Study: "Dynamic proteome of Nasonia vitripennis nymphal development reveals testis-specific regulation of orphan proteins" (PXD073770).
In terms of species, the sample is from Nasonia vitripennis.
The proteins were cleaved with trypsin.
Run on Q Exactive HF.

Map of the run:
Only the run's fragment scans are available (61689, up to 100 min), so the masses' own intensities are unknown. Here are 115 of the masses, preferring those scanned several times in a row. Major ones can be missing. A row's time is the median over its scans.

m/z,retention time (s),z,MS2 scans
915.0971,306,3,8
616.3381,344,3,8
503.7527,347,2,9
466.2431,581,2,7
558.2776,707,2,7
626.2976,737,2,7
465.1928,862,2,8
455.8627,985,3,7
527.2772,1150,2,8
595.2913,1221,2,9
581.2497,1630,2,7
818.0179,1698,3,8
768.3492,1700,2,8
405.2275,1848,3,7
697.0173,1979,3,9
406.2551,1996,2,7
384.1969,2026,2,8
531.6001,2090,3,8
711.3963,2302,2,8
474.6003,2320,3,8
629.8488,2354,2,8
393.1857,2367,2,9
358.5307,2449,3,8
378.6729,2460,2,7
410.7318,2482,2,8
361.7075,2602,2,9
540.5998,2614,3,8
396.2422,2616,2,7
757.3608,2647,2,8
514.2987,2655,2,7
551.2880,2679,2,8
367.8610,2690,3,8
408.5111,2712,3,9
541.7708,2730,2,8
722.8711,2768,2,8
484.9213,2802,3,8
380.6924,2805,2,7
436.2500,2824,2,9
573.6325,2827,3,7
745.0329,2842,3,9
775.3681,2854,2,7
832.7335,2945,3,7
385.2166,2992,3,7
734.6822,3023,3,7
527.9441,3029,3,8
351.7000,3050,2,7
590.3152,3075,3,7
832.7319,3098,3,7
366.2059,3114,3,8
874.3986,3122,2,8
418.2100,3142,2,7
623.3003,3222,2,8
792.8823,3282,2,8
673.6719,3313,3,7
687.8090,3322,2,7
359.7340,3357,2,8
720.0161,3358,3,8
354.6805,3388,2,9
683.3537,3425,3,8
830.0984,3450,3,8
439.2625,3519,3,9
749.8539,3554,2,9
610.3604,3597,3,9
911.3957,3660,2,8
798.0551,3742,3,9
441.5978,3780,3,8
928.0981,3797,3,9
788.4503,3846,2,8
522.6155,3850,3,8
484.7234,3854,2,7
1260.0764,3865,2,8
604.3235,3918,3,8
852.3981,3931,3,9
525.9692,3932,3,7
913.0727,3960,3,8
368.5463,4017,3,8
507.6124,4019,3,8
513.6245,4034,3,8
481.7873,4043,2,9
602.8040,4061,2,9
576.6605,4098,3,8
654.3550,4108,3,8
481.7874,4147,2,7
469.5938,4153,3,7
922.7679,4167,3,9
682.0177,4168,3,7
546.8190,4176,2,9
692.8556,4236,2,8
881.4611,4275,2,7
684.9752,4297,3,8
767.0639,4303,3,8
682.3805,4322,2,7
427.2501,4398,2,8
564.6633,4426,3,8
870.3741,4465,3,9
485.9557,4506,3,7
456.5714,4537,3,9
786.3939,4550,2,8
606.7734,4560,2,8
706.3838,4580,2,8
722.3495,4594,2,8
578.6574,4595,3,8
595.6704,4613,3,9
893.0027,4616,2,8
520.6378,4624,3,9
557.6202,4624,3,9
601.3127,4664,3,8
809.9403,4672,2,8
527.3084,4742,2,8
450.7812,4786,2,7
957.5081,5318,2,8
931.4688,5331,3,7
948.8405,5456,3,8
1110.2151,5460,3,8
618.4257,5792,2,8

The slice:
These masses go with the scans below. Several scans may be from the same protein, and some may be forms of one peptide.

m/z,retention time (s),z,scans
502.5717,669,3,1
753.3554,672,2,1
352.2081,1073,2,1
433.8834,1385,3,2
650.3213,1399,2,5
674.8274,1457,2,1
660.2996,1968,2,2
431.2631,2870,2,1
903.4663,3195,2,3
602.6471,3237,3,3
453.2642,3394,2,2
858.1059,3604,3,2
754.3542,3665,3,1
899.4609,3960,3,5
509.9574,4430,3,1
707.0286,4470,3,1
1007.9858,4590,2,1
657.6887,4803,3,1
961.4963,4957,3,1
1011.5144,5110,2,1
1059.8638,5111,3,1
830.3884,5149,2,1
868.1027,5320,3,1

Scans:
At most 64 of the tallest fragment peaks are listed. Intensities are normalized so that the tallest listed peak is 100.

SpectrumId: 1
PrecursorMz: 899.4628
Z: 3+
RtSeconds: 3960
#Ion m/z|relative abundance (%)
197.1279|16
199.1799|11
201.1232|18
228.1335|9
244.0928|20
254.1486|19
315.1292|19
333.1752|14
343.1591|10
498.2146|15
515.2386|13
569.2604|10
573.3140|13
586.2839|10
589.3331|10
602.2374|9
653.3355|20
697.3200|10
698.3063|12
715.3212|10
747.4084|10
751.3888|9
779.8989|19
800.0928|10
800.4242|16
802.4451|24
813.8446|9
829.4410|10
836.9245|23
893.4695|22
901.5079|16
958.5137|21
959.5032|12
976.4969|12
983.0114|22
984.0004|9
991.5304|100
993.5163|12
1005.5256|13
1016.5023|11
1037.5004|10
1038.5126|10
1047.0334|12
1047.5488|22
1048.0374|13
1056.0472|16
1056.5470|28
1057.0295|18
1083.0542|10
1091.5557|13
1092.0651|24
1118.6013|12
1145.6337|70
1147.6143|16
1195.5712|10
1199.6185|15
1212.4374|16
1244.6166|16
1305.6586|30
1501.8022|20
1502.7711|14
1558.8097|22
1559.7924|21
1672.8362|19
What each peak is: y3 at 333.1752, y5 at 589.3331, y7 at 802.4451, y8 at 901.5079, y10 at 1145.6337, y10^2+ at 573.3140, y11 at 1305.6586, y11^2+ at 653.3355, y13 at 1501.8022, y13^2+ at 751.3888, y14 at 1558.8097, y14^2+ at 779.8989, y15 at 1672.8362, y15^2+ at 836.9245, y16^2+ at 893.4695, y18^2+ at 991.5304, y19^2+ at 1056.0472, y20^2+ at 1091.5557, b2 at 201.1232, b5 at 515.2386, b6 at 586.2839, b7 at 715.3212, y18-NH3^2+ at 983.0114, y19-H2O^2+ at 1047.0334, y19-NH3^2+ at 1047.5488, y20-NH3^2+ at 1083.0542, b3-H2O at 254.1486, b5-NH3 at 498.2146, b6-NH3 at 569.2604, b7-H2O at 697.3200, b7-NH3 at 698.3063, internal PV at 197.1279, internal LN at 228.1335, internal NE at 244.0928, internal ANE at 315.1292, y19^2+ M+1 at 1056.5470, y20^2+ M+1 at 1092.0651
Best match: LSANEAEPVLNGPVC[Carbamidomethyl]PFVNVQKGEK [0.99]
Protein: Isoleucine--tRNA ligase, cytoplasmic (100119155, A0A7M7GD49)

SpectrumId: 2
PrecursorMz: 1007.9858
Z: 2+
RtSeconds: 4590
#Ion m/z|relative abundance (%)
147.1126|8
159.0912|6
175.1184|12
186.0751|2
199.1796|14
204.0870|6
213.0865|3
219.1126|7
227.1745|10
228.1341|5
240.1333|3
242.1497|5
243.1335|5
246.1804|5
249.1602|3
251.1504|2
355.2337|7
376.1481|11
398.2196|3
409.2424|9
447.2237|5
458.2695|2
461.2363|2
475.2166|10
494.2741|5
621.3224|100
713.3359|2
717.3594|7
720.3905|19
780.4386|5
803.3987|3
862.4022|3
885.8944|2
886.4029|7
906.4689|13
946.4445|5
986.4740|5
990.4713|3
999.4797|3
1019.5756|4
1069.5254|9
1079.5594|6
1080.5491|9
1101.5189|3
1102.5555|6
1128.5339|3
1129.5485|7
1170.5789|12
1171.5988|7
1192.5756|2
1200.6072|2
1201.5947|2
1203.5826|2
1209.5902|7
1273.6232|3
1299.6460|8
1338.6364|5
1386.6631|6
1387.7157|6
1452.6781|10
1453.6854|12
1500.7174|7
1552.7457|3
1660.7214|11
What each peak is: y1 at 147.1126, y2 at 246.1804, y3 at 409.2424, y5 at 621.3224, y6 at 720.3905, y7 at 906.4689, y8 at 1069.5254, y9 at 1170.5789, y11 at 1386.6631, y12 at 1500.7174, y13 at 1660.7214, b2 at 227.1745, b3 at 355.2337, y14-H2O^2+ at 885.8944, a2 at 199.1796, p-NH3^2+ at 999.4797, internal PD at 213.0865, internal LQ at 242.1497, internal PDY at 376.1481, internal VPDY at 475.2166, Imm-W at 159.0912
Best match: LLQC[Carbamidomethyl]NSETYWVPDYVK [0.99]
Protein: Isoleucine--tRNA ligase, cytoplasmic (100119155, A0A7M7GD49)

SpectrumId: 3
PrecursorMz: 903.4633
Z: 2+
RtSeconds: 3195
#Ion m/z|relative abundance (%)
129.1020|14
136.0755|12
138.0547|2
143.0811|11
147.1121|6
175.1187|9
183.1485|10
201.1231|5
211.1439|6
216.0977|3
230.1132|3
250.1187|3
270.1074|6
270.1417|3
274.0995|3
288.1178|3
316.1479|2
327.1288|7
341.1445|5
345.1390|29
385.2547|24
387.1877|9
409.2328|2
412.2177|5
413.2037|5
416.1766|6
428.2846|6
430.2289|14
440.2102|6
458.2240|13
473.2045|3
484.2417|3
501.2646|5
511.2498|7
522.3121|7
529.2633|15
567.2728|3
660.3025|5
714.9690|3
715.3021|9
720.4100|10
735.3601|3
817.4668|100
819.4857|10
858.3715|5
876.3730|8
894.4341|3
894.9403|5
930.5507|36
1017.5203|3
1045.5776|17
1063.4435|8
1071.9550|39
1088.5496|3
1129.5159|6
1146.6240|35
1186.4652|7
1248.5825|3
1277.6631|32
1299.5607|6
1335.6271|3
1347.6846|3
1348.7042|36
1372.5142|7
What each peak is: y1 at 175.1187, y3 at 385.2547, y4 at 522.3121, y6 at 720.4100, y7 at 817.4668, y8 at 930.5507, y9 at 1045.5776, y10 at 1146.6240, y11 at 1277.6631, y12 at 1348.7042, b2 at 143.0811, b3 at 230.1132, b4 at 345.1390, b5 at 458.2240, b6 at 529.2633, b7 at 660.3025, b9 at 876.3730, b4-H2O at 327.1288, b5-H2O at 440.2102, b6-H2O at 511.2498, b9-H2O at 858.3715, a5 at 430.2289, a6 at 501.2646, internal LP-CO at 183.1485, internal LP at 211.1439, internal SDI at 316.1479, internal ASDI at 387.1877
Best match: AASDIAMTDLPPTHPIR [0.99]
Protein: 14-3-3 protein epsilon (100114066, A0A7M7H8P9)

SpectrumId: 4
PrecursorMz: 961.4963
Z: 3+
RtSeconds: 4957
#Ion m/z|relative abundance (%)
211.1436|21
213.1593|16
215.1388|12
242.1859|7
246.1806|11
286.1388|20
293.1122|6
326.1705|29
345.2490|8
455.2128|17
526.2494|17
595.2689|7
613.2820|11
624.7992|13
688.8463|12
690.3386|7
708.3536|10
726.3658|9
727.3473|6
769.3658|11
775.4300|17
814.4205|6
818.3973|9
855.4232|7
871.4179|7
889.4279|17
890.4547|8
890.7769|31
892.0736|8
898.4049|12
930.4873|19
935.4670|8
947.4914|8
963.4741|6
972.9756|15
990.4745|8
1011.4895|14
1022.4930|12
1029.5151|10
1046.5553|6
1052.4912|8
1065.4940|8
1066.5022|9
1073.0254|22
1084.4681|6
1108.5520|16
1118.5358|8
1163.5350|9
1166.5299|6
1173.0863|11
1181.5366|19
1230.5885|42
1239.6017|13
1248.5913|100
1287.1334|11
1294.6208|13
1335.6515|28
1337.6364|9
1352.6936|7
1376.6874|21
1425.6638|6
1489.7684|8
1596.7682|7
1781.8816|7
What each peak is: y2 at 246.1806, y3 at 345.2490, y7 at 775.4300, y8 at 935.4670, y9 at 1022.4930, y11 at 1248.5913, y11^2+ at 624.7992, y12 at 1376.6874, y12^2+ at 688.8463, y13 at 1489.7684, y15 at 1781.8816, y16^2+ at 972.9756, y17^2+ at 1029.5151, y18^2+ at 1073.0254, y19^2+ at 1108.5520, y21^2+ at 1230.5885, y22^2+ at 1287.1334, y23^2+ at 1335.6515, b2 at 213.1593, internal PL at 211.1436, internal IK at 242.1859, internal ADV at 286.1388, internal YE at 293.1122, internal PLD at 326.1705, internal PLDE at 455.2128, internal PLDEA at 526.2494, internal PLDEAS at 613.2820
Best match: LVPLDEASLYYEIKPESC[Carbamidomethyl]PFADVVK [0.90]
Protein: Isoleucine--tRNA ligase, cytoplasmic (100119155, A0A7M7GD49)
Looks chimeric with: TLIDELEVIEGM[Oxidation]KFDR/2 at m/z 962.50, with b2 at 215.1388, y6 at 769.3658, b7 at 814.4205, y7 at 898.4049, y8 at 1011.4895, y10 at 1239.6017, y11 at 1352.6936

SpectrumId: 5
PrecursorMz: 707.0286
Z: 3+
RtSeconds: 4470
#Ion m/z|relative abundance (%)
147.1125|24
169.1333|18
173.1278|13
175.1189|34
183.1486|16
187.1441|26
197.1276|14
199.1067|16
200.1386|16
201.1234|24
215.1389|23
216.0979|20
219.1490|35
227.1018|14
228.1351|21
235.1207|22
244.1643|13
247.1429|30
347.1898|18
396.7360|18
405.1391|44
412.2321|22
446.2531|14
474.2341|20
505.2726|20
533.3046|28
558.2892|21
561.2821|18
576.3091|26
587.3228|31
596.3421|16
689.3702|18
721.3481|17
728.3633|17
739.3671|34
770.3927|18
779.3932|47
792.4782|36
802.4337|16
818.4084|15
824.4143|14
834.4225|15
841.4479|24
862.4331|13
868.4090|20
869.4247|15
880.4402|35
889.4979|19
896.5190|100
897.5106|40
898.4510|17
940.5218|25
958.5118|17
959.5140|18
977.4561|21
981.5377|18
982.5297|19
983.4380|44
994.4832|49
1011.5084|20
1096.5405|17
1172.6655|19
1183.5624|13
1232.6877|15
What each peak is: no assignments
Best match: unidentified
Several fragments fit a peptide of similar m/z: LSKDNPLENLNTAFDVAEK/3 at m/z 706.70, with y1 at 147.1125, b2 at 201.1234, y3 at 347.1898, b5 at 558.2892, y7 at 779.3932, y8 at 880.4402, y9 at 994.4832, b9 at 1011.5084

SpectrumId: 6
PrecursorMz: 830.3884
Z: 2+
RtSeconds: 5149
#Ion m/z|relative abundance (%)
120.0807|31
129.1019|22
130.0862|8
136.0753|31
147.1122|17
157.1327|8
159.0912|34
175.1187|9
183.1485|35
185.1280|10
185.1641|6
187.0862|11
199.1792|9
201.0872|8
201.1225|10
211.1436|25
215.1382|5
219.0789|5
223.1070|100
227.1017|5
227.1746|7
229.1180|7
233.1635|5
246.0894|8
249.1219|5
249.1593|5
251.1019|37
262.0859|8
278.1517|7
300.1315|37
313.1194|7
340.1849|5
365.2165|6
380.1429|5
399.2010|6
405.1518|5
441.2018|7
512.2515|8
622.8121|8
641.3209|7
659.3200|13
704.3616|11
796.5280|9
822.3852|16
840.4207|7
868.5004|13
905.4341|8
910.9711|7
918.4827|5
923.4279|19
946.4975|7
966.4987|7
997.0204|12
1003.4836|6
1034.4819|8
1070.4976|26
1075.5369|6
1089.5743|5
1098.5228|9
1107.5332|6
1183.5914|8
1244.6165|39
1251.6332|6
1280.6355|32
What each peak is: y1 at 147.1122, y2 at 278.1517, y4 at 512.2515, y5 at 659.3200, y6 at 822.3852, y7 at 923.4279, y8 at 1070.4976, y9 at 1183.5914, y10 at 1280.6355, b2 at 251.1019, b3 at 380.1429, y1-H2O at 129.1019, y1-NH3 at 130.0862, a2 at 223.1070, internal PL-CO at 183.1485, internal PL at 211.1436, internal EP at 227.1017, internal FT at 249.1219, internal EPL at 340.1849, Imm-F at 120.0807, Imm-Y at 136.0753
Best match: SYEPLFTYFAYMK [0.99]
Protein: Isoleucine--tRNA ligase, cytoplasmic (100119155, A0A7M7GD49)

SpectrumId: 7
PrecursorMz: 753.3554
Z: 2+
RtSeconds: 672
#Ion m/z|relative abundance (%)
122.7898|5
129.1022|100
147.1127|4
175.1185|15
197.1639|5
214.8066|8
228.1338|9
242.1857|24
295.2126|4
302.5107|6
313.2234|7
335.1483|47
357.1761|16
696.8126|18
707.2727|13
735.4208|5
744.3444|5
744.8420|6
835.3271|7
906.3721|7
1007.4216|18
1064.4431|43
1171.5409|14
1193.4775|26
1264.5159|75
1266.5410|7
What each peak is: y1 at 175.1185, y2 at 335.1483, y5 at 707.2727, y6 at 835.3271, y7 at 906.3721, y8 at 1007.4216, y9 at 1064.4431, y10 at 1193.4775, y11 at 1264.5159, y12^2+ at 696.8126, b2 at 242.1857, b3 at 313.2234, b11 at 1171.5409, b3-H2O at 295.2126, p-H2O^2+ at 744.3444, p-NH3^2+ at 744.8420
Best match: LKAEGTAQQEDC[Carbamidomethyl]R [0.99]
Protein: Isoleucine--tRNA ligase, cytoplasmic (100119155, A0A7M7GD49)

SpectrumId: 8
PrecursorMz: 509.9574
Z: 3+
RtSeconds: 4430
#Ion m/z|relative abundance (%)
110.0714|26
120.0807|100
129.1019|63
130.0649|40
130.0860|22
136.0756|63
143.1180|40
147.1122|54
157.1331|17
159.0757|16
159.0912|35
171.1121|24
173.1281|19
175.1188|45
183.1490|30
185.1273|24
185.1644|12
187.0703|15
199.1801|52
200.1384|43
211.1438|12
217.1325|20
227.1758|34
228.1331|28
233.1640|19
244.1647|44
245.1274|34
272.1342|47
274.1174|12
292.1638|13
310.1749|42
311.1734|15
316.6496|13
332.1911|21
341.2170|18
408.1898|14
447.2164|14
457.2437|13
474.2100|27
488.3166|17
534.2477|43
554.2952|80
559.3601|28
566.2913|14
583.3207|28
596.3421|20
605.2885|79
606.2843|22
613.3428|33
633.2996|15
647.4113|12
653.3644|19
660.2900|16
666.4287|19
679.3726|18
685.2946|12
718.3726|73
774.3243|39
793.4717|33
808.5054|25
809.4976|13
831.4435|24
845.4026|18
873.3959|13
What each peak is: y1 at 147.1122, y3 at 332.1911, y4 at 447.2164, y5 at 534.2477, y6 at 605.2885, y7 at 718.3726, y8 at 831.4435, b2 at 228.1331, b3 at 341.2170, b6 at 583.3207, b8 at 809.4976, y1-H2O at 129.1019, y1-NH3 at 130.0860, b6-NH3 at 566.2913, b7-NH3 at 679.3726, a2 at 200.1384
Best match: NLIANGLILASDGQK with an M+1 precursor [0.99]
Protein: Isoleucine--tRNA ligase, cytoplasmic (100119155, A0A7M7GD49)

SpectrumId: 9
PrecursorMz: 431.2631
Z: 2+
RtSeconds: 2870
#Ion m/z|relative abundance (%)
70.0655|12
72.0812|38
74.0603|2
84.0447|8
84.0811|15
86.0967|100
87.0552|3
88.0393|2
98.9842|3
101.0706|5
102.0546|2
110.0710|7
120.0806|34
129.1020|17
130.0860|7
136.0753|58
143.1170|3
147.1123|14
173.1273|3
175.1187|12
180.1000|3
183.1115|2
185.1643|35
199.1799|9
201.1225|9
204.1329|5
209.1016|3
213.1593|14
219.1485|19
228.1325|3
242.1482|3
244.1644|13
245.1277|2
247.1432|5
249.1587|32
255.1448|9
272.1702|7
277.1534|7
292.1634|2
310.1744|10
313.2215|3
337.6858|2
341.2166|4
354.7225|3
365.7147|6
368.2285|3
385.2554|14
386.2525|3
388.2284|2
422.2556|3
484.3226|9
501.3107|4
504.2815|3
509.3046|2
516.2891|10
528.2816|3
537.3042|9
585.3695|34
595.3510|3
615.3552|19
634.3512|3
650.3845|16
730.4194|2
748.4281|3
What each peak is: y1 at 175.1187, y2 at 272.1702, y3 at 385.2554, y4 at 484.3226, y5 at 585.3695, y6 at 748.4281, b2 at 277.1534, y2-NH3 at 255.1448, y3-NH3 at 368.2285, y6-H2O at 730.4194, y6-H2O^2+ at 365.7147, a2 at 249.1587, p-H2O^2+ at 422.2556, internal TV-CO at 173.1273, internal TV-H2O at 183.1115, internal VL-CO at 185.1643, internal TV at 201.1225, internal VL at 213.1593, Imm-P at 70.0655, Imm-V at 72.0812, Imm-T at 74.0603, Imm-L/I at 86.0967, Imm-Y at 136.0753
Best match: LYTVLPR [0.99]
Protein: Isoleucine--tRNA ligase, cytoplasmic (100119155, A0A7M7GD49)

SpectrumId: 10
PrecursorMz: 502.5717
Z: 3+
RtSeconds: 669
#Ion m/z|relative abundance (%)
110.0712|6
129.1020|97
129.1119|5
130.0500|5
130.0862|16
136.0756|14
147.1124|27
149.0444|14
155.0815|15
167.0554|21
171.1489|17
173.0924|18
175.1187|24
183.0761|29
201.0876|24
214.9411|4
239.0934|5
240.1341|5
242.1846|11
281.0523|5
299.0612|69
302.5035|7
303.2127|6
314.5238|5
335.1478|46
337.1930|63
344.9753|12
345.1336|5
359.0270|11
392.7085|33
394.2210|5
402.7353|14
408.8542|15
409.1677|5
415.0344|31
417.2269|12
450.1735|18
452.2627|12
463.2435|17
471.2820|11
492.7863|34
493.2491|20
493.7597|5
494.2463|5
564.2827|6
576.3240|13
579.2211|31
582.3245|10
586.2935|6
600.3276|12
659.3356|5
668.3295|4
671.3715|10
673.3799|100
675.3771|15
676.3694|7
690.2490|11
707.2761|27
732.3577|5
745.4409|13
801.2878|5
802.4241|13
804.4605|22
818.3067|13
The same neutral mass as scan 7, at another charge and at about the same time. The peaks in common include that scan's b2, y1, y2 and y5.
What each peak is: y1 at 175.1187, y2 at 335.1478, y3 at 450.1735, y4 at 579.2211, y5 at 707.2761, b2 at 242.1846, b6 at 600.3276, b7 at 671.3715, b11^2+ at 586.2935, y5-NH3 at 690.2490, y5-H2O^2+ at 345.1336, y6-NH3 at 818.3067, y6-H2O^2+ at 409.1677, b6-H2O at 582.3245, Imm-R at 129.1119
Best match: LKAEGTAQQEDC[Carbamidomethyl]R [0.99]
Protein: Isoleucine--tRNA ligase, cytoplasmic (100119155, A0A7M7GD49)

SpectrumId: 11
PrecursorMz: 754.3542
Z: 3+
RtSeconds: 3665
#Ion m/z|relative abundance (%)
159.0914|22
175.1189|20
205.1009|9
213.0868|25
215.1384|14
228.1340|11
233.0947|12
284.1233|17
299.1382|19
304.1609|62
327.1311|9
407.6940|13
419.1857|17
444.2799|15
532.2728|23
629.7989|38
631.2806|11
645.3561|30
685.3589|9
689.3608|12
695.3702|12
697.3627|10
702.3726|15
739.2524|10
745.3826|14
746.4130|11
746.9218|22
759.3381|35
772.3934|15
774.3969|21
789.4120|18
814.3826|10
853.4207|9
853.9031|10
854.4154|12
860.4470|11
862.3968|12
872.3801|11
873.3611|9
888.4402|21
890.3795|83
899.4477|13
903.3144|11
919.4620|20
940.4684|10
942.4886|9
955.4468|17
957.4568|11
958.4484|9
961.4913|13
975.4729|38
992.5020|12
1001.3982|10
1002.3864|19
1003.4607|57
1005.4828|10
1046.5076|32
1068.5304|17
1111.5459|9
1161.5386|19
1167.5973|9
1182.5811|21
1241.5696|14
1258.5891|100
What each peak is: y1 at 175.1189, y2 at 304.1609, y3 at 419.1857, y4 at 532.2728, y5 at 645.3561, y6 at 774.3969, y7 at 888.4402, y8 at 975.4729, y9 at 1046.5076, y10 at 1161.5386, y11 at 1258.5891, y11^2+ at 629.7989, b6 at 631.2806, b7 at 759.3381, b8 at 890.3795, b9 at 1003.4607, y8-H2O at 957.4568, y8-NH3 at 958.4484, y11-NH3 at 1241.5696, b8-NH3 at 873.3611, internal PD at 213.0868, internal PDA at 284.1233
Best match: GSSVHYQMIPDASNELIDER [0.99]
Protein: Isoleucine--tRNA ligase, cytoplasmic (100119155, A0A7M7GD49)

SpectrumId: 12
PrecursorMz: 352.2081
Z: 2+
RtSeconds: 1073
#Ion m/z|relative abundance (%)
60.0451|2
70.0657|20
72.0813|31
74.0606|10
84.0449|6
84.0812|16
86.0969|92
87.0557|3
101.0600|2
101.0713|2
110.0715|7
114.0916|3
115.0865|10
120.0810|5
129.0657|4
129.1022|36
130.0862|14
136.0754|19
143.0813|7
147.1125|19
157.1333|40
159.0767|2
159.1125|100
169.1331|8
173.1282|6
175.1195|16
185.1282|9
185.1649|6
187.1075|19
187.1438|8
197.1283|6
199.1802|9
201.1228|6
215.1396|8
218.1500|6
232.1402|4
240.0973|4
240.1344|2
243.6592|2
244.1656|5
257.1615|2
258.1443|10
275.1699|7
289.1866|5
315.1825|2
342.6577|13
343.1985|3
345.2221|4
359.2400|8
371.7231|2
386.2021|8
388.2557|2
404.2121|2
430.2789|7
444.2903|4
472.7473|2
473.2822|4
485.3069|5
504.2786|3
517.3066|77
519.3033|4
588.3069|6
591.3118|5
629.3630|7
What each peak is: y1 at 175.1195, y3 at 359.2400, y4 at 430.2789, y5 at 517.3066, b2 at 187.1075, a1 at 60.0451, a2 at 159.1125, p-H2O^2+ at 343.1985, internal AA-CO at 115.0865, internal AA at 143.0813, internal AI-CO at 157.1333, internal SA at 159.0767, internal AI at 185.1282, internal VSA-H2O at 240.1344, internal VSA at 258.1443, Imm-V at 72.0813, Imm-L/I at 86.0969
Best match: SVSAAIR [0.90]
Protein: Isoleucine--tRNA ligase, cytoplasmic (100119155, A0A7M7GD49)

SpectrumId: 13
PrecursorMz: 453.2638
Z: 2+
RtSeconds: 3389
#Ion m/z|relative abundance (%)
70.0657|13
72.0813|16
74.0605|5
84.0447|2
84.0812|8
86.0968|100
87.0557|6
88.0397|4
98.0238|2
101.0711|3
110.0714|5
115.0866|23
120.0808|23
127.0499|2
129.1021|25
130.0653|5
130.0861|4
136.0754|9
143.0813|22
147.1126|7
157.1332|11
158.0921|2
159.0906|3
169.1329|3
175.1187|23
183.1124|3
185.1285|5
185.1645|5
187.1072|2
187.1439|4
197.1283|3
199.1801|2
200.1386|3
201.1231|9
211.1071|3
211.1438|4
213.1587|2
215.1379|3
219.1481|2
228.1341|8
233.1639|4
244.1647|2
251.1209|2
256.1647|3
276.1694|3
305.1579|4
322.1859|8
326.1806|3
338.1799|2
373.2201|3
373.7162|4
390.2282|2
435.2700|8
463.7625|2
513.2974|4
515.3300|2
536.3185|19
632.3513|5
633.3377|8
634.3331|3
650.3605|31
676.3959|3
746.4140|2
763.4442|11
What each peak is: y1 at 175.1187, y2 at 322.1859, y3 at 435.2700, y4 at 536.3185, y5 at 650.3605, y6 at 763.4442, b2 at 143.0813, b3 at 256.1647, y1-NH3 at 158.0921, y2-NH3 at 305.1579, y5-H2O at 632.3513, y5-NH3 at 633.3377, y6-NH3 at 746.4140, y6-H2O^2+ at 373.2201, y6-NH3^2+ at 373.7162, a2 at 115.0866, internal AL-CO at 157.1332, internal AL at 185.1285, internal TL-CO at 187.1439, internal TL-H2O at 197.1283, internal LN-CO at 200.1386, internal TL at 215.1379, internal LN at 228.1341, Imm-T at 74.0605, Imm-L/I at 86.0968, Imm-N at 87.0557, Imm-F at 120.0808
Best match: AALNTLFR [0.99]
Protein: Isoleucine--tRNA ligase, cytoplasmic (100119155, A0A7M7GD49)

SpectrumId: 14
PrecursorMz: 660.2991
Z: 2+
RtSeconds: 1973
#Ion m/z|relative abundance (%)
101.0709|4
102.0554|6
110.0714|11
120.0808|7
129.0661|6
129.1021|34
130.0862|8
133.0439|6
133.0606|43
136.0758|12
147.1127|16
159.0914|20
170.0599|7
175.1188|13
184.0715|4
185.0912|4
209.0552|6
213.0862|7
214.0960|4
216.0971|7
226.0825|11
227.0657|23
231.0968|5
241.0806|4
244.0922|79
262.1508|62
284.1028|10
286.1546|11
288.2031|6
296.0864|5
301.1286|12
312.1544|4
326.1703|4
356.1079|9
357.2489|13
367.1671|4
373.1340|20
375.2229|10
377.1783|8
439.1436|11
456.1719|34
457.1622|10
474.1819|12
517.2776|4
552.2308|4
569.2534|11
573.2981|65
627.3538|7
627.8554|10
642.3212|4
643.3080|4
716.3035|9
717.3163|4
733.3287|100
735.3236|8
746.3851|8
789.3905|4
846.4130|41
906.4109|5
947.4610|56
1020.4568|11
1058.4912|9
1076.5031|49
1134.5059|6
What each peak is: y1 at 175.1188, y2 at 262.1508, y3 at 377.1783, y5 at 573.2981, y6 at 733.3287, y6^2+ at 367.1671, y7 at 846.4130, y8 at 947.4610, y9 at 1076.5031, b2 at 244.0922, b3 at 373.1340, b4 at 474.1819, y6-NH3 at 716.3035, y9-H2O at 1058.4912, b2-H2O at 226.0825, b2-NH3 at 227.0657, b3-NH3 at 356.1079, b4-H2O at 456.1719, b5-H2O at 569.2534, a2 at 216.0971, internal ET-H2O at 213.0862, internal ET at 231.0968, internal PVD at 312.1544, Imm-Q at 101.0709, Imm-E at 102.0554, Imm-C(cam) at 133.0439
Best match: DQETIC[Carbamidomethyl]PVDSR [0.99]
Protein: Isoleucine--tRNA ligase, cytoplasmic (100119155, A0A7M7GD49)
Looks chimeric with: WNNC[Carbamidomethyl]GTAC[Carbamidomethyl]PLK/2 at m/z 660.80, with y1 at 147.1127, b2 at 301.1286, y3 at 357.2489, y4 at 517.2776, y7 at 746.3851, y8 at 906.4109, y9 at 1020.4568, y10 at 1134.5059

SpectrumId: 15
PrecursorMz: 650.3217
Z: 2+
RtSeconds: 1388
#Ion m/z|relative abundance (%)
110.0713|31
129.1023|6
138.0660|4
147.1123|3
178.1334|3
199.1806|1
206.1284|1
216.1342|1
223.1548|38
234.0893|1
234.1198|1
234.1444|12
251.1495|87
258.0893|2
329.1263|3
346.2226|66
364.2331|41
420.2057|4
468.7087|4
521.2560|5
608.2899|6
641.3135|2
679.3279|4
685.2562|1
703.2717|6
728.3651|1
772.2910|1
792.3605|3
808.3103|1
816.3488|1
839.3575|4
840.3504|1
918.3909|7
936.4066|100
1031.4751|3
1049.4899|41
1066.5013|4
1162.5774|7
What each peak is: y1 at 147.1123, y2 at 234.1444, y4 at 420.2057, y5 at 521.2560, y6 at 608.2899, y7 at 679.3279, y8 at 839.3575, y9 at 936.4066, y9^2+ at 468.7087, y10 at 1049.4899, y11 at 1162.5774, b2 at 251.1495, b3 at 364.2331, b10 at 1066.5013, y1-H2O at 129.1023, y2-H2O at 216.1342, y9-H2O at 918.3909, y10-H2O at 1031.4751, b3-H2O at 346.2226, a2 at 223.1548, p-H2O^2+ at 641.3135, internal PC[Carbamidomethyl] at 258.0893, internal PC[Carbamidomethyl]A at 329.1263, Imm-H at 110.0713
Best match: HLIPC[Carbamidomethyl]ASTGESK [0.99]
Protein: 14-3-3 protein epsilon (100114066, A0A7M7H8P9)

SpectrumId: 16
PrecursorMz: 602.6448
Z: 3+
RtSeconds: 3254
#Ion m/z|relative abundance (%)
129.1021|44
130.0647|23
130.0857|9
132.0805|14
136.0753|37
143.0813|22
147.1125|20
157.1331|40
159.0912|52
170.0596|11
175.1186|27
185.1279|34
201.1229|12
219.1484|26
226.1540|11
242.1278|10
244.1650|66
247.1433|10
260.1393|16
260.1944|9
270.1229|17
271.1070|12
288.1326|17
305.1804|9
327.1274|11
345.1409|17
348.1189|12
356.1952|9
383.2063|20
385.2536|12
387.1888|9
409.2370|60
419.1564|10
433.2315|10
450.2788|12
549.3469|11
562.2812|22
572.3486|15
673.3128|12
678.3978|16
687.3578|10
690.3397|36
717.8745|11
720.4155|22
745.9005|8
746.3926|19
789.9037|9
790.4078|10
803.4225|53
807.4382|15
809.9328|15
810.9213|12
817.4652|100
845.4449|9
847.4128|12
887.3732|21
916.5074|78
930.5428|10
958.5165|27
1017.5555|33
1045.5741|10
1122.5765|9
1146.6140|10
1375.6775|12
Same neutral mass as scan 3, in a different charge state. The peaks in common include scan 3's b4, y1, y3, y6, y7, y8, y9 and y10.
What each peak is: y1 at 175.1186, y3 at 385.2536, y6 at 720.4155, y7 at 817.4652, y7^2+ at 409.2370, y8 at 930.5428, y9 at 1045.5741, y10 at 1146.6140, b2 at 143.0813, b4 at 345.1409, b4-H2O at 327.1274, internal MTD at 348.1189, internal ASDI at 387.1888, internal AMTD at 419.1564
Best match: AASDIAMTDLPPTHPIR [0.99]
Protein: 14-3-3 protein epsilon (100114066, A0A7M7H8P9)

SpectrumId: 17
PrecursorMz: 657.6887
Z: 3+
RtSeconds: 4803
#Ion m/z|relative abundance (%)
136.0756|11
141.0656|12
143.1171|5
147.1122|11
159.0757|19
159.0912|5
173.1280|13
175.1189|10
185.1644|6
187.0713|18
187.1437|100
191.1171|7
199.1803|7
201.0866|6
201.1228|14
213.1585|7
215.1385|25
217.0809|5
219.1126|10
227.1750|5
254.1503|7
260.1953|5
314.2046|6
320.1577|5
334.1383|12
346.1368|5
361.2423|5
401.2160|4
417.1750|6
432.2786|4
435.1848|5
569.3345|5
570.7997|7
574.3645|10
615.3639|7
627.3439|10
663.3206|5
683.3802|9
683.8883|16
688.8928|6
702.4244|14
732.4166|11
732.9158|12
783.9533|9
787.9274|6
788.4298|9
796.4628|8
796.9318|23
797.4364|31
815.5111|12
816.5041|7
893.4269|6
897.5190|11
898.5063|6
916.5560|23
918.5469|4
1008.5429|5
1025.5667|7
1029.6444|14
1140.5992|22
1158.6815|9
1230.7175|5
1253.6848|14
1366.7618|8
What each peak is: y1 at 147.1122, y2 at 260.1953, y3 at 361.2423, y4 at 432.2786, y5 at 569.3345, y6 at 683.3802, y7 at 796.4628, y8 at 897.5190, y9 at 1025.5667, y10 at 1140.5992, y10^2+ at 570.7997, y11 at 1253.6848, y11^2+ at 627.3439, y12 at 1366.7618, y12^2+ at 683.8883, y14^2+ at 783.9533, b2 at 187.0713, b3 at 334.1383, y9-NH3 at 1008.5429, a2 at 159.0757, internal TVL at 314.2046, internal FAT at 320.1577
Best match: GEFATVLLDQTLNHATLK [0.99]
Protein: Isoleucine--tRNA ligase, cytoplasmic (100119155, A0A7M7GD49)

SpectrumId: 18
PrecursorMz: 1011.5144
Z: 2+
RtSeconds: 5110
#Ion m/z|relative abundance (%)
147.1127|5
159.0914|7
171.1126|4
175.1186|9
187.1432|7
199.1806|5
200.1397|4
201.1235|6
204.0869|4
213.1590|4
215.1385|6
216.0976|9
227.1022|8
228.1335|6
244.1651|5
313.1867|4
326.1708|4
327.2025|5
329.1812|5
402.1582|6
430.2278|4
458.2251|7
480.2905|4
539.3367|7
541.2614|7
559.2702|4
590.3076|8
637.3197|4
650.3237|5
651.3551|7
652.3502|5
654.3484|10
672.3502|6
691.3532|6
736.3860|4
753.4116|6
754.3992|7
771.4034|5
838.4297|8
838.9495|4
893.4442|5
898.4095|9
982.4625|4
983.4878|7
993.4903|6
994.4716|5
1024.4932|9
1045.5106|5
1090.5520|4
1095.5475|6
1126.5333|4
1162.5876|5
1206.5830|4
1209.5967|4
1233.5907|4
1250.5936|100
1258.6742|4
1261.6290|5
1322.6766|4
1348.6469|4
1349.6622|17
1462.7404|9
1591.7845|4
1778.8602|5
What each peak is: no assignments
Best match: no confident match

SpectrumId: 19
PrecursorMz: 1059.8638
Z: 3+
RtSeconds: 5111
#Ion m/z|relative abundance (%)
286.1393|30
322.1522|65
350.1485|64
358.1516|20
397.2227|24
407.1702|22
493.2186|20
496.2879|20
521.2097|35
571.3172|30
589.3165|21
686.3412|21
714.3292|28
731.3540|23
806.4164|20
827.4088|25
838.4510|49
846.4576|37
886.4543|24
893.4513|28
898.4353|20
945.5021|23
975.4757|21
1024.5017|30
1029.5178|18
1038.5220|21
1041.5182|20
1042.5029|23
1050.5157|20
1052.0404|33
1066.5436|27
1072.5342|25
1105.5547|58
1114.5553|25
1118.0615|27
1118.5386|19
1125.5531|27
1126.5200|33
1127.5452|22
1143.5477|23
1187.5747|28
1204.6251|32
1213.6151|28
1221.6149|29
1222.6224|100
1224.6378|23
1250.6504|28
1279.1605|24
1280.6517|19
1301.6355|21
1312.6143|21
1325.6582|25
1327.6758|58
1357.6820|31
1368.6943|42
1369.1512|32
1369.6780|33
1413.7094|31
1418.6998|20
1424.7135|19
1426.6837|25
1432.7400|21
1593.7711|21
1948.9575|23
What each peak is: y5 at 589.3165, y8 at 846.4576, y10 at 1105.5547, y11 at 1204.6251, y13 at 1432.7400, y18 at 1948.9575, y19^2+ at 1024.5017, y22^2+ at 1222.6224, y23^2+ at 1279.1605, y24^2+ at 1327.6758, b2 at 350.1485, b3 at 407.1702, b4 at 521.2097, b6 at 731.3540, b9 at 1127.5452, y5-H2O at 571.3172, y11-NH3 at 1187.5747, y22-H2O^2+ at 1213.6151, b6-NH3 at 714.3292, b12-H2O at 1424.7135, a2 at 322.1522, a4 at 493.2186, internal WGN at 358.1516, internal PLW at 397.2227, internal PLWV at 496.2879
Best match: YWGNPIPLWVSEDGKEVVC[Carbamidomethyl]VGSIAELEK with an M+3 precursor [0.85]
Protein: Isoleucine--tRNA ligase, cytoplasmic (100119155, A0A7M7GD49)

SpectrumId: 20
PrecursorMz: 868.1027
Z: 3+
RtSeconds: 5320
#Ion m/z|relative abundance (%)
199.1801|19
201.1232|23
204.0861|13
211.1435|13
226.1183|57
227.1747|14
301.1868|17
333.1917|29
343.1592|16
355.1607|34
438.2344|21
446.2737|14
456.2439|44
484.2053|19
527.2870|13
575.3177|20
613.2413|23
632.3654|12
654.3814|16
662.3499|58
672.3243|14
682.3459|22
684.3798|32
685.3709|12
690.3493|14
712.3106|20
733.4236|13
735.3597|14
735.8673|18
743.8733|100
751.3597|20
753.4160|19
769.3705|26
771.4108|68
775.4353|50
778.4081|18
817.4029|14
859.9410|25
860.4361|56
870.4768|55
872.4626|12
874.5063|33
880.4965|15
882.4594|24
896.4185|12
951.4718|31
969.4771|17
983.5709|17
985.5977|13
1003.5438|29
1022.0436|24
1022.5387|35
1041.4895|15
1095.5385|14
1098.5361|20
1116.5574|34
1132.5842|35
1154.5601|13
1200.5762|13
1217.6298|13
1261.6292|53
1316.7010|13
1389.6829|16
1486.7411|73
What each peak is: y2 at 333.1917, y3 at 446.2737, y4 at 575.3177, y5 at 662.3499, y6 at 775.4353, y7 at 874.5063, y8 at 1003.5438, y9 at 1132.5842, y10 at 1261.6292, y11 at 1389.6829, y12 at 1486.7411, y12^2+ at 743.8733, y13^2+ at 817.4029, b3 at 343.1592, b4 at 456.2439, b6 at 682.3459, b7 at 769.3705, b8 at 882.4594, b9 at 969.4771, b10 at 1116.5574, b13^2+ at 735.8673, y12-NH3^2+ at 735.3597, b4-H2O at 438.2344, b7-H2O at 751.3597, b9-H2O at 951.4718, b10-H2O at 1098.5361, internal SI at 201.1232, internal LP at 211.1435, internal PQ at 226.1183, internal PQE at 355.1607, internal PQEE at 484.2053, internal PQEEE at 613.2413, internal PQEEEV at 712.3106
Best match: [Acetyl]-GDKLPESISFPQEEEVISELWK [0.99]
Protein: Isoleucine--tRNA ligase, cytoplasmic (100119155, A0A7M7GD49)

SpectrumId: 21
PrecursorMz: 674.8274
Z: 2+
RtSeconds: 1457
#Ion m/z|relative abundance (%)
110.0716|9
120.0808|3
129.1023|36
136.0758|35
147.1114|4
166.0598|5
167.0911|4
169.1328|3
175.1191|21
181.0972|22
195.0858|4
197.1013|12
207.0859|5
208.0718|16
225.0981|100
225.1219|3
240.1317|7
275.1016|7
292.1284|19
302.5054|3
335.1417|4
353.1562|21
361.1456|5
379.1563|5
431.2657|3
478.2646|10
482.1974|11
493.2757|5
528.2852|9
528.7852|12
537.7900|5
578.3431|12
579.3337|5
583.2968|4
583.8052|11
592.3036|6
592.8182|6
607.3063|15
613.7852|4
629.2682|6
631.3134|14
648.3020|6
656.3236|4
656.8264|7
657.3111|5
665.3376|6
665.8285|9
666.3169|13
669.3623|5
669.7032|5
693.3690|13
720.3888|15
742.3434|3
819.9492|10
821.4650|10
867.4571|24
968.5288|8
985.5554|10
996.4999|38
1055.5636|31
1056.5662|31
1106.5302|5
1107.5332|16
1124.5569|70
What each peak is: y1 at 175.1191, y4 at 478.2646, y5 at 607.3063, y6 at 720.3888, y7 at 867.4571, y8 at 996.4999, y9 at 1124.5569, y10^2+ at 631.3134, b2 at 225.0981, b3 at 353.1562, b4 at 482.1974, b5 at 629.2682, y9-NH3 at 1107.5332, b2-H2O at 207.0859, a2 at 197.1013, p-H2O^2+ at 665.8285, p-NH3^2+ at 666.3169, Imm-H at 110.0716, Imm-F at 120.0808
Best match: SHQEFIETTTR [0.99]
Protein: Isoleucine--tRNA ligase, cytoplasmic (100119155, A0A7M7GD49)
Looks chimeric with: YQSFKDFQKR/2 at m/z 673.85, with b2 at 292.1284, y4 at 578.3431, y5 at 693.3690, y6 at 821.4650, y7 at 968.5288, y8 at 1055.5636

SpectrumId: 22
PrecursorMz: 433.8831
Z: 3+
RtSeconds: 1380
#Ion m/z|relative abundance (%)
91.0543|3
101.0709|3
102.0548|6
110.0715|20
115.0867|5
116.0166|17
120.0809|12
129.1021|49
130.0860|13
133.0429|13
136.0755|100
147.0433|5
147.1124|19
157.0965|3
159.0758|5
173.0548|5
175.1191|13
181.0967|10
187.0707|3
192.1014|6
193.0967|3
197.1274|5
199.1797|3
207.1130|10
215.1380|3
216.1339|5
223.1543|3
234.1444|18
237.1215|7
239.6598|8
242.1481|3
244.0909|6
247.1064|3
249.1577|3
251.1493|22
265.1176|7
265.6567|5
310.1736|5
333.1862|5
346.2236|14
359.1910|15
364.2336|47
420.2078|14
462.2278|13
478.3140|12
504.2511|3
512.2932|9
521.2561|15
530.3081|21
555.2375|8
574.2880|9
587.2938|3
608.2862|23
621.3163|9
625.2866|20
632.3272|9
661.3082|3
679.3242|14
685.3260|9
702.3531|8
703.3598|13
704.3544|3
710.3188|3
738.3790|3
Same neutral mass as scan 15, at another charge and at about the same time. The peaks in common include that scan's b2, b3, y1, y2, y4, y5, y6 and y7.
What each peak is: y1 at 147.1124, y2 at 234.1444, y4 at 420.2078, y5 at 521.2561, y6 at 608.2862, y7 at 679.3242, b2 at 251.1493, b3 at 364.2336, b5 at 621.3163, y1-H2O at 129.1021, y1-NH3 at 130.0860, y2-H2O at 216.1339, y7-H2O at 661.3082, b3-H2O at 346.2236, a2 at 223.1543, Imm-E at 102.0548, Imm-H at 110.0715, Imm-C(cam) at 133.0429
Best match: HLIPC[Carbamidomethyl]ASTGESK [0.99]
Protein: 14-3-3 protein epsilon (100114066, A0A7M7H8P9)

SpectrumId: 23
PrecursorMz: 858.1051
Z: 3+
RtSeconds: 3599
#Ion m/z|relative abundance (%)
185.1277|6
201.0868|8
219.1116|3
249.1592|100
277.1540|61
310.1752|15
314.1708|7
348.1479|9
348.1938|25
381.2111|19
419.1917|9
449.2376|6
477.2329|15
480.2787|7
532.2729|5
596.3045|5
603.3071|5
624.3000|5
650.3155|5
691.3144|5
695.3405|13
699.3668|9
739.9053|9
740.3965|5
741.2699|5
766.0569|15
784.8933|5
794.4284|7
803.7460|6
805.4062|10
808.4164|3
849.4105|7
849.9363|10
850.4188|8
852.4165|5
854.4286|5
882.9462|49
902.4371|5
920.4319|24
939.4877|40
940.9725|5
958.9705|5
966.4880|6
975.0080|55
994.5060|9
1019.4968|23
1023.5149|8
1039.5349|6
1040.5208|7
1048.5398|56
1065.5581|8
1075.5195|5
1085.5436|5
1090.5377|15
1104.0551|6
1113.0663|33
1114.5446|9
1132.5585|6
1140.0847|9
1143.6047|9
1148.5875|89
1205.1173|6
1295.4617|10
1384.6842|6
What each peak is: y2 at 310.1752, y3 at 381.2111, y4 at 480.2787, y7 at 794.4284, y9 at 994.5060, y10 at 1065.5581, y13^2+ at 739.9053, y15^2+ at 854.4286, y16^2+ at 882.9462, y17^2+ at 939.4877, y18^2+ at 975.0080, y19^2+ at 1048.5398, y20^2+ at 1113.0663, y21^2+ at 1148.5875, y21^3+ at 766.0569, y22^2+ at 1205.1173, y22^3+ at 803.7460, b2 at 277.1540, b3 at 348.1938, b4 at 477.2329, b5 at 624.3000, b6 at 695.3405, b7 at 808.4164, y18-NH3^2+ at 966.4880, y19-H2O^2+ at 1039.5349, y20-H2O^2+ at 1104.0551, y21-NH3^2+ at 1140.0847, a2 at 249.1592, a4 at 449.2376, a5 at 596.3045, p-NH3^3+ at 852.4165, internal LA at 185.1277, internal AE at 201.0868, internal LAE at 314.1708, internal AEFA at 419.1917
Best match: YLAEFAIGNDRKEAAENSLVAYK [0.99]
Protein: 14-3-3 protein epsilon (100114066, A0A7M7H8P9)
Looks chimeric with: FASDKDDDDDGNWAVDTTEEAVR/3 at m/z 857.70, with b2 at 219.1116, y5 at 603.3071, y7 at 805.4062, y8 at 920.4319, y9 at 1019.4968, y10 at 1090.5377, b12 at 1295.4617

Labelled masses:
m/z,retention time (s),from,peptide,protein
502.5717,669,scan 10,LKAEGTAQQEDC[Carbamidomethyl]R,"Isoleucine--tRNA ligase, cytoplasmic (A0A7M7GD49)"
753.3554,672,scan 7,LKAEGTAQQEDC[Carbamidomethyl]R,"Isoleucine--tRNA ligase, cytoplasmic (A0A7M7GD49)"
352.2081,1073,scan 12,SVSAAIR,"Isoleucine--tRNA ligase, cytoplasmic (A0A7M7GD49)"
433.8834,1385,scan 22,HLIPC[Carbamidomethyl]ASTGESK,14-3-3 protein epsilon (A0A7M7H8P9)
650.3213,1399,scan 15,HLIPC[Carbamidomethyl]ASTGESK,14-3-3 protein epsilon (A0A7M7H8P9)
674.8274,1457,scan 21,SHQEFIETTTR,"Isoleucine--tRNA ligase, cytoplasmic (A0A7M7GD49)"
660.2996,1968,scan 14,DQETIC[Carbamidomethyl]PVDSR,"Isoleucine--tRNA ligase, cytoplasmic (A0A7M7GD49)"
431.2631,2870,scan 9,LYTVLPR,"Isoleucine--tRNA ligase, cytoplasmic (A0A7M7GD49)"
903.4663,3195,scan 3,AASDIAMTDLPPTHPIR,14-3-3 protein epsilon (A0A7M7H8P9)
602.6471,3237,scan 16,AASDIAMTDLPPTHPIR,14-3-3 protein epsilon (A0A7M7H8P9)
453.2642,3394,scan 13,AALNTLFR,"Isoleucine--tRNA ligase, cytoplasmic (A0A7M7GD49)"
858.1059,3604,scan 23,YLAEFAIGNDRKEAAENSLVAYK,14-3-3 protein epsilon (A0A7M7H8P9)
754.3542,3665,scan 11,GSSVHYQMIPDASNELIDER,"Isoleucine--tRNA ligase, cytoplasmic (A0A7M7GD49)"
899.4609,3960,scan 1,LSANEAEPVLNGPVC[Carbamidomethyl]PFVNVQKGEK,"Isoleucine--tRNA ligase, cytoplasmic (A0A7M7GD49)"
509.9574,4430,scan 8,NLIANGLILASDGQK with an M+1 precursor,"Isoleucine--tRNA ligase, cytoplasmic (A0A7M7GD49)"
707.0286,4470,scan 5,no label,-
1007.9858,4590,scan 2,LLQC[Carbamidomethyl]NSETYWVPDYVK,"Isoleucine--tRNA ligase, cytoplasmic (A0A7M7GD49)"
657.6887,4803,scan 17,GEFATVLLDQTLNHATLK,"Isoleucine--tRNA ligase, cytoplasmic (A0A7M7GD49)"
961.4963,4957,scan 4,LVPLDEASLYYEIKPESC[Carbamidomethyl]PFADVVK,"Isoleucine--tRNA ligase, cytoplasmic (A0A7M7GD49)"
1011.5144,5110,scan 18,no label,-
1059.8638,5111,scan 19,YWGNPIPLWVSEDGKEVVC[Carbamidomethyl]VGSIAELEK with an M+3 precursor,"Isoleucine--tRNA ligase, cytoplasmic (A0A7M7GD49)"
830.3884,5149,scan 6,SYEPLFTYFAYMK,"Isoleucine--tRNA ligase, cytoplasmic (A0A7M7GD49)"
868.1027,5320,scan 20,[Acetyl]-GDKLPESISFPQEEEVISELWK,"Isoleucine--tRNA ligase, cytoplasmic (A0A7M7GD49)"

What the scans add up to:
- Scans 1, 2, 4, 6, 7, 8, 9, 10, 11, 12, 13, 14, 17, 19, 20 and 21: 15 peptides of Isoleucine--tRNA ligase, cytoplasmic (100119155, A0A7M7GD49). These scans cover residues 2-23, 288-300, 345-355, 426-441, 462-489, 587-601, 716-722, 742-762, 800-819, 913-919, 1007-1042, 1129-1146 and 1194-1218 of its 1268 residues.
- Scans 3, 15, 16, 22 and 23: 3 peptides of 14-3-3 protein epsilon (100114066, A0A7M7H8P9). These scans cover residues 107-118 and 131-170 of its 261 residues.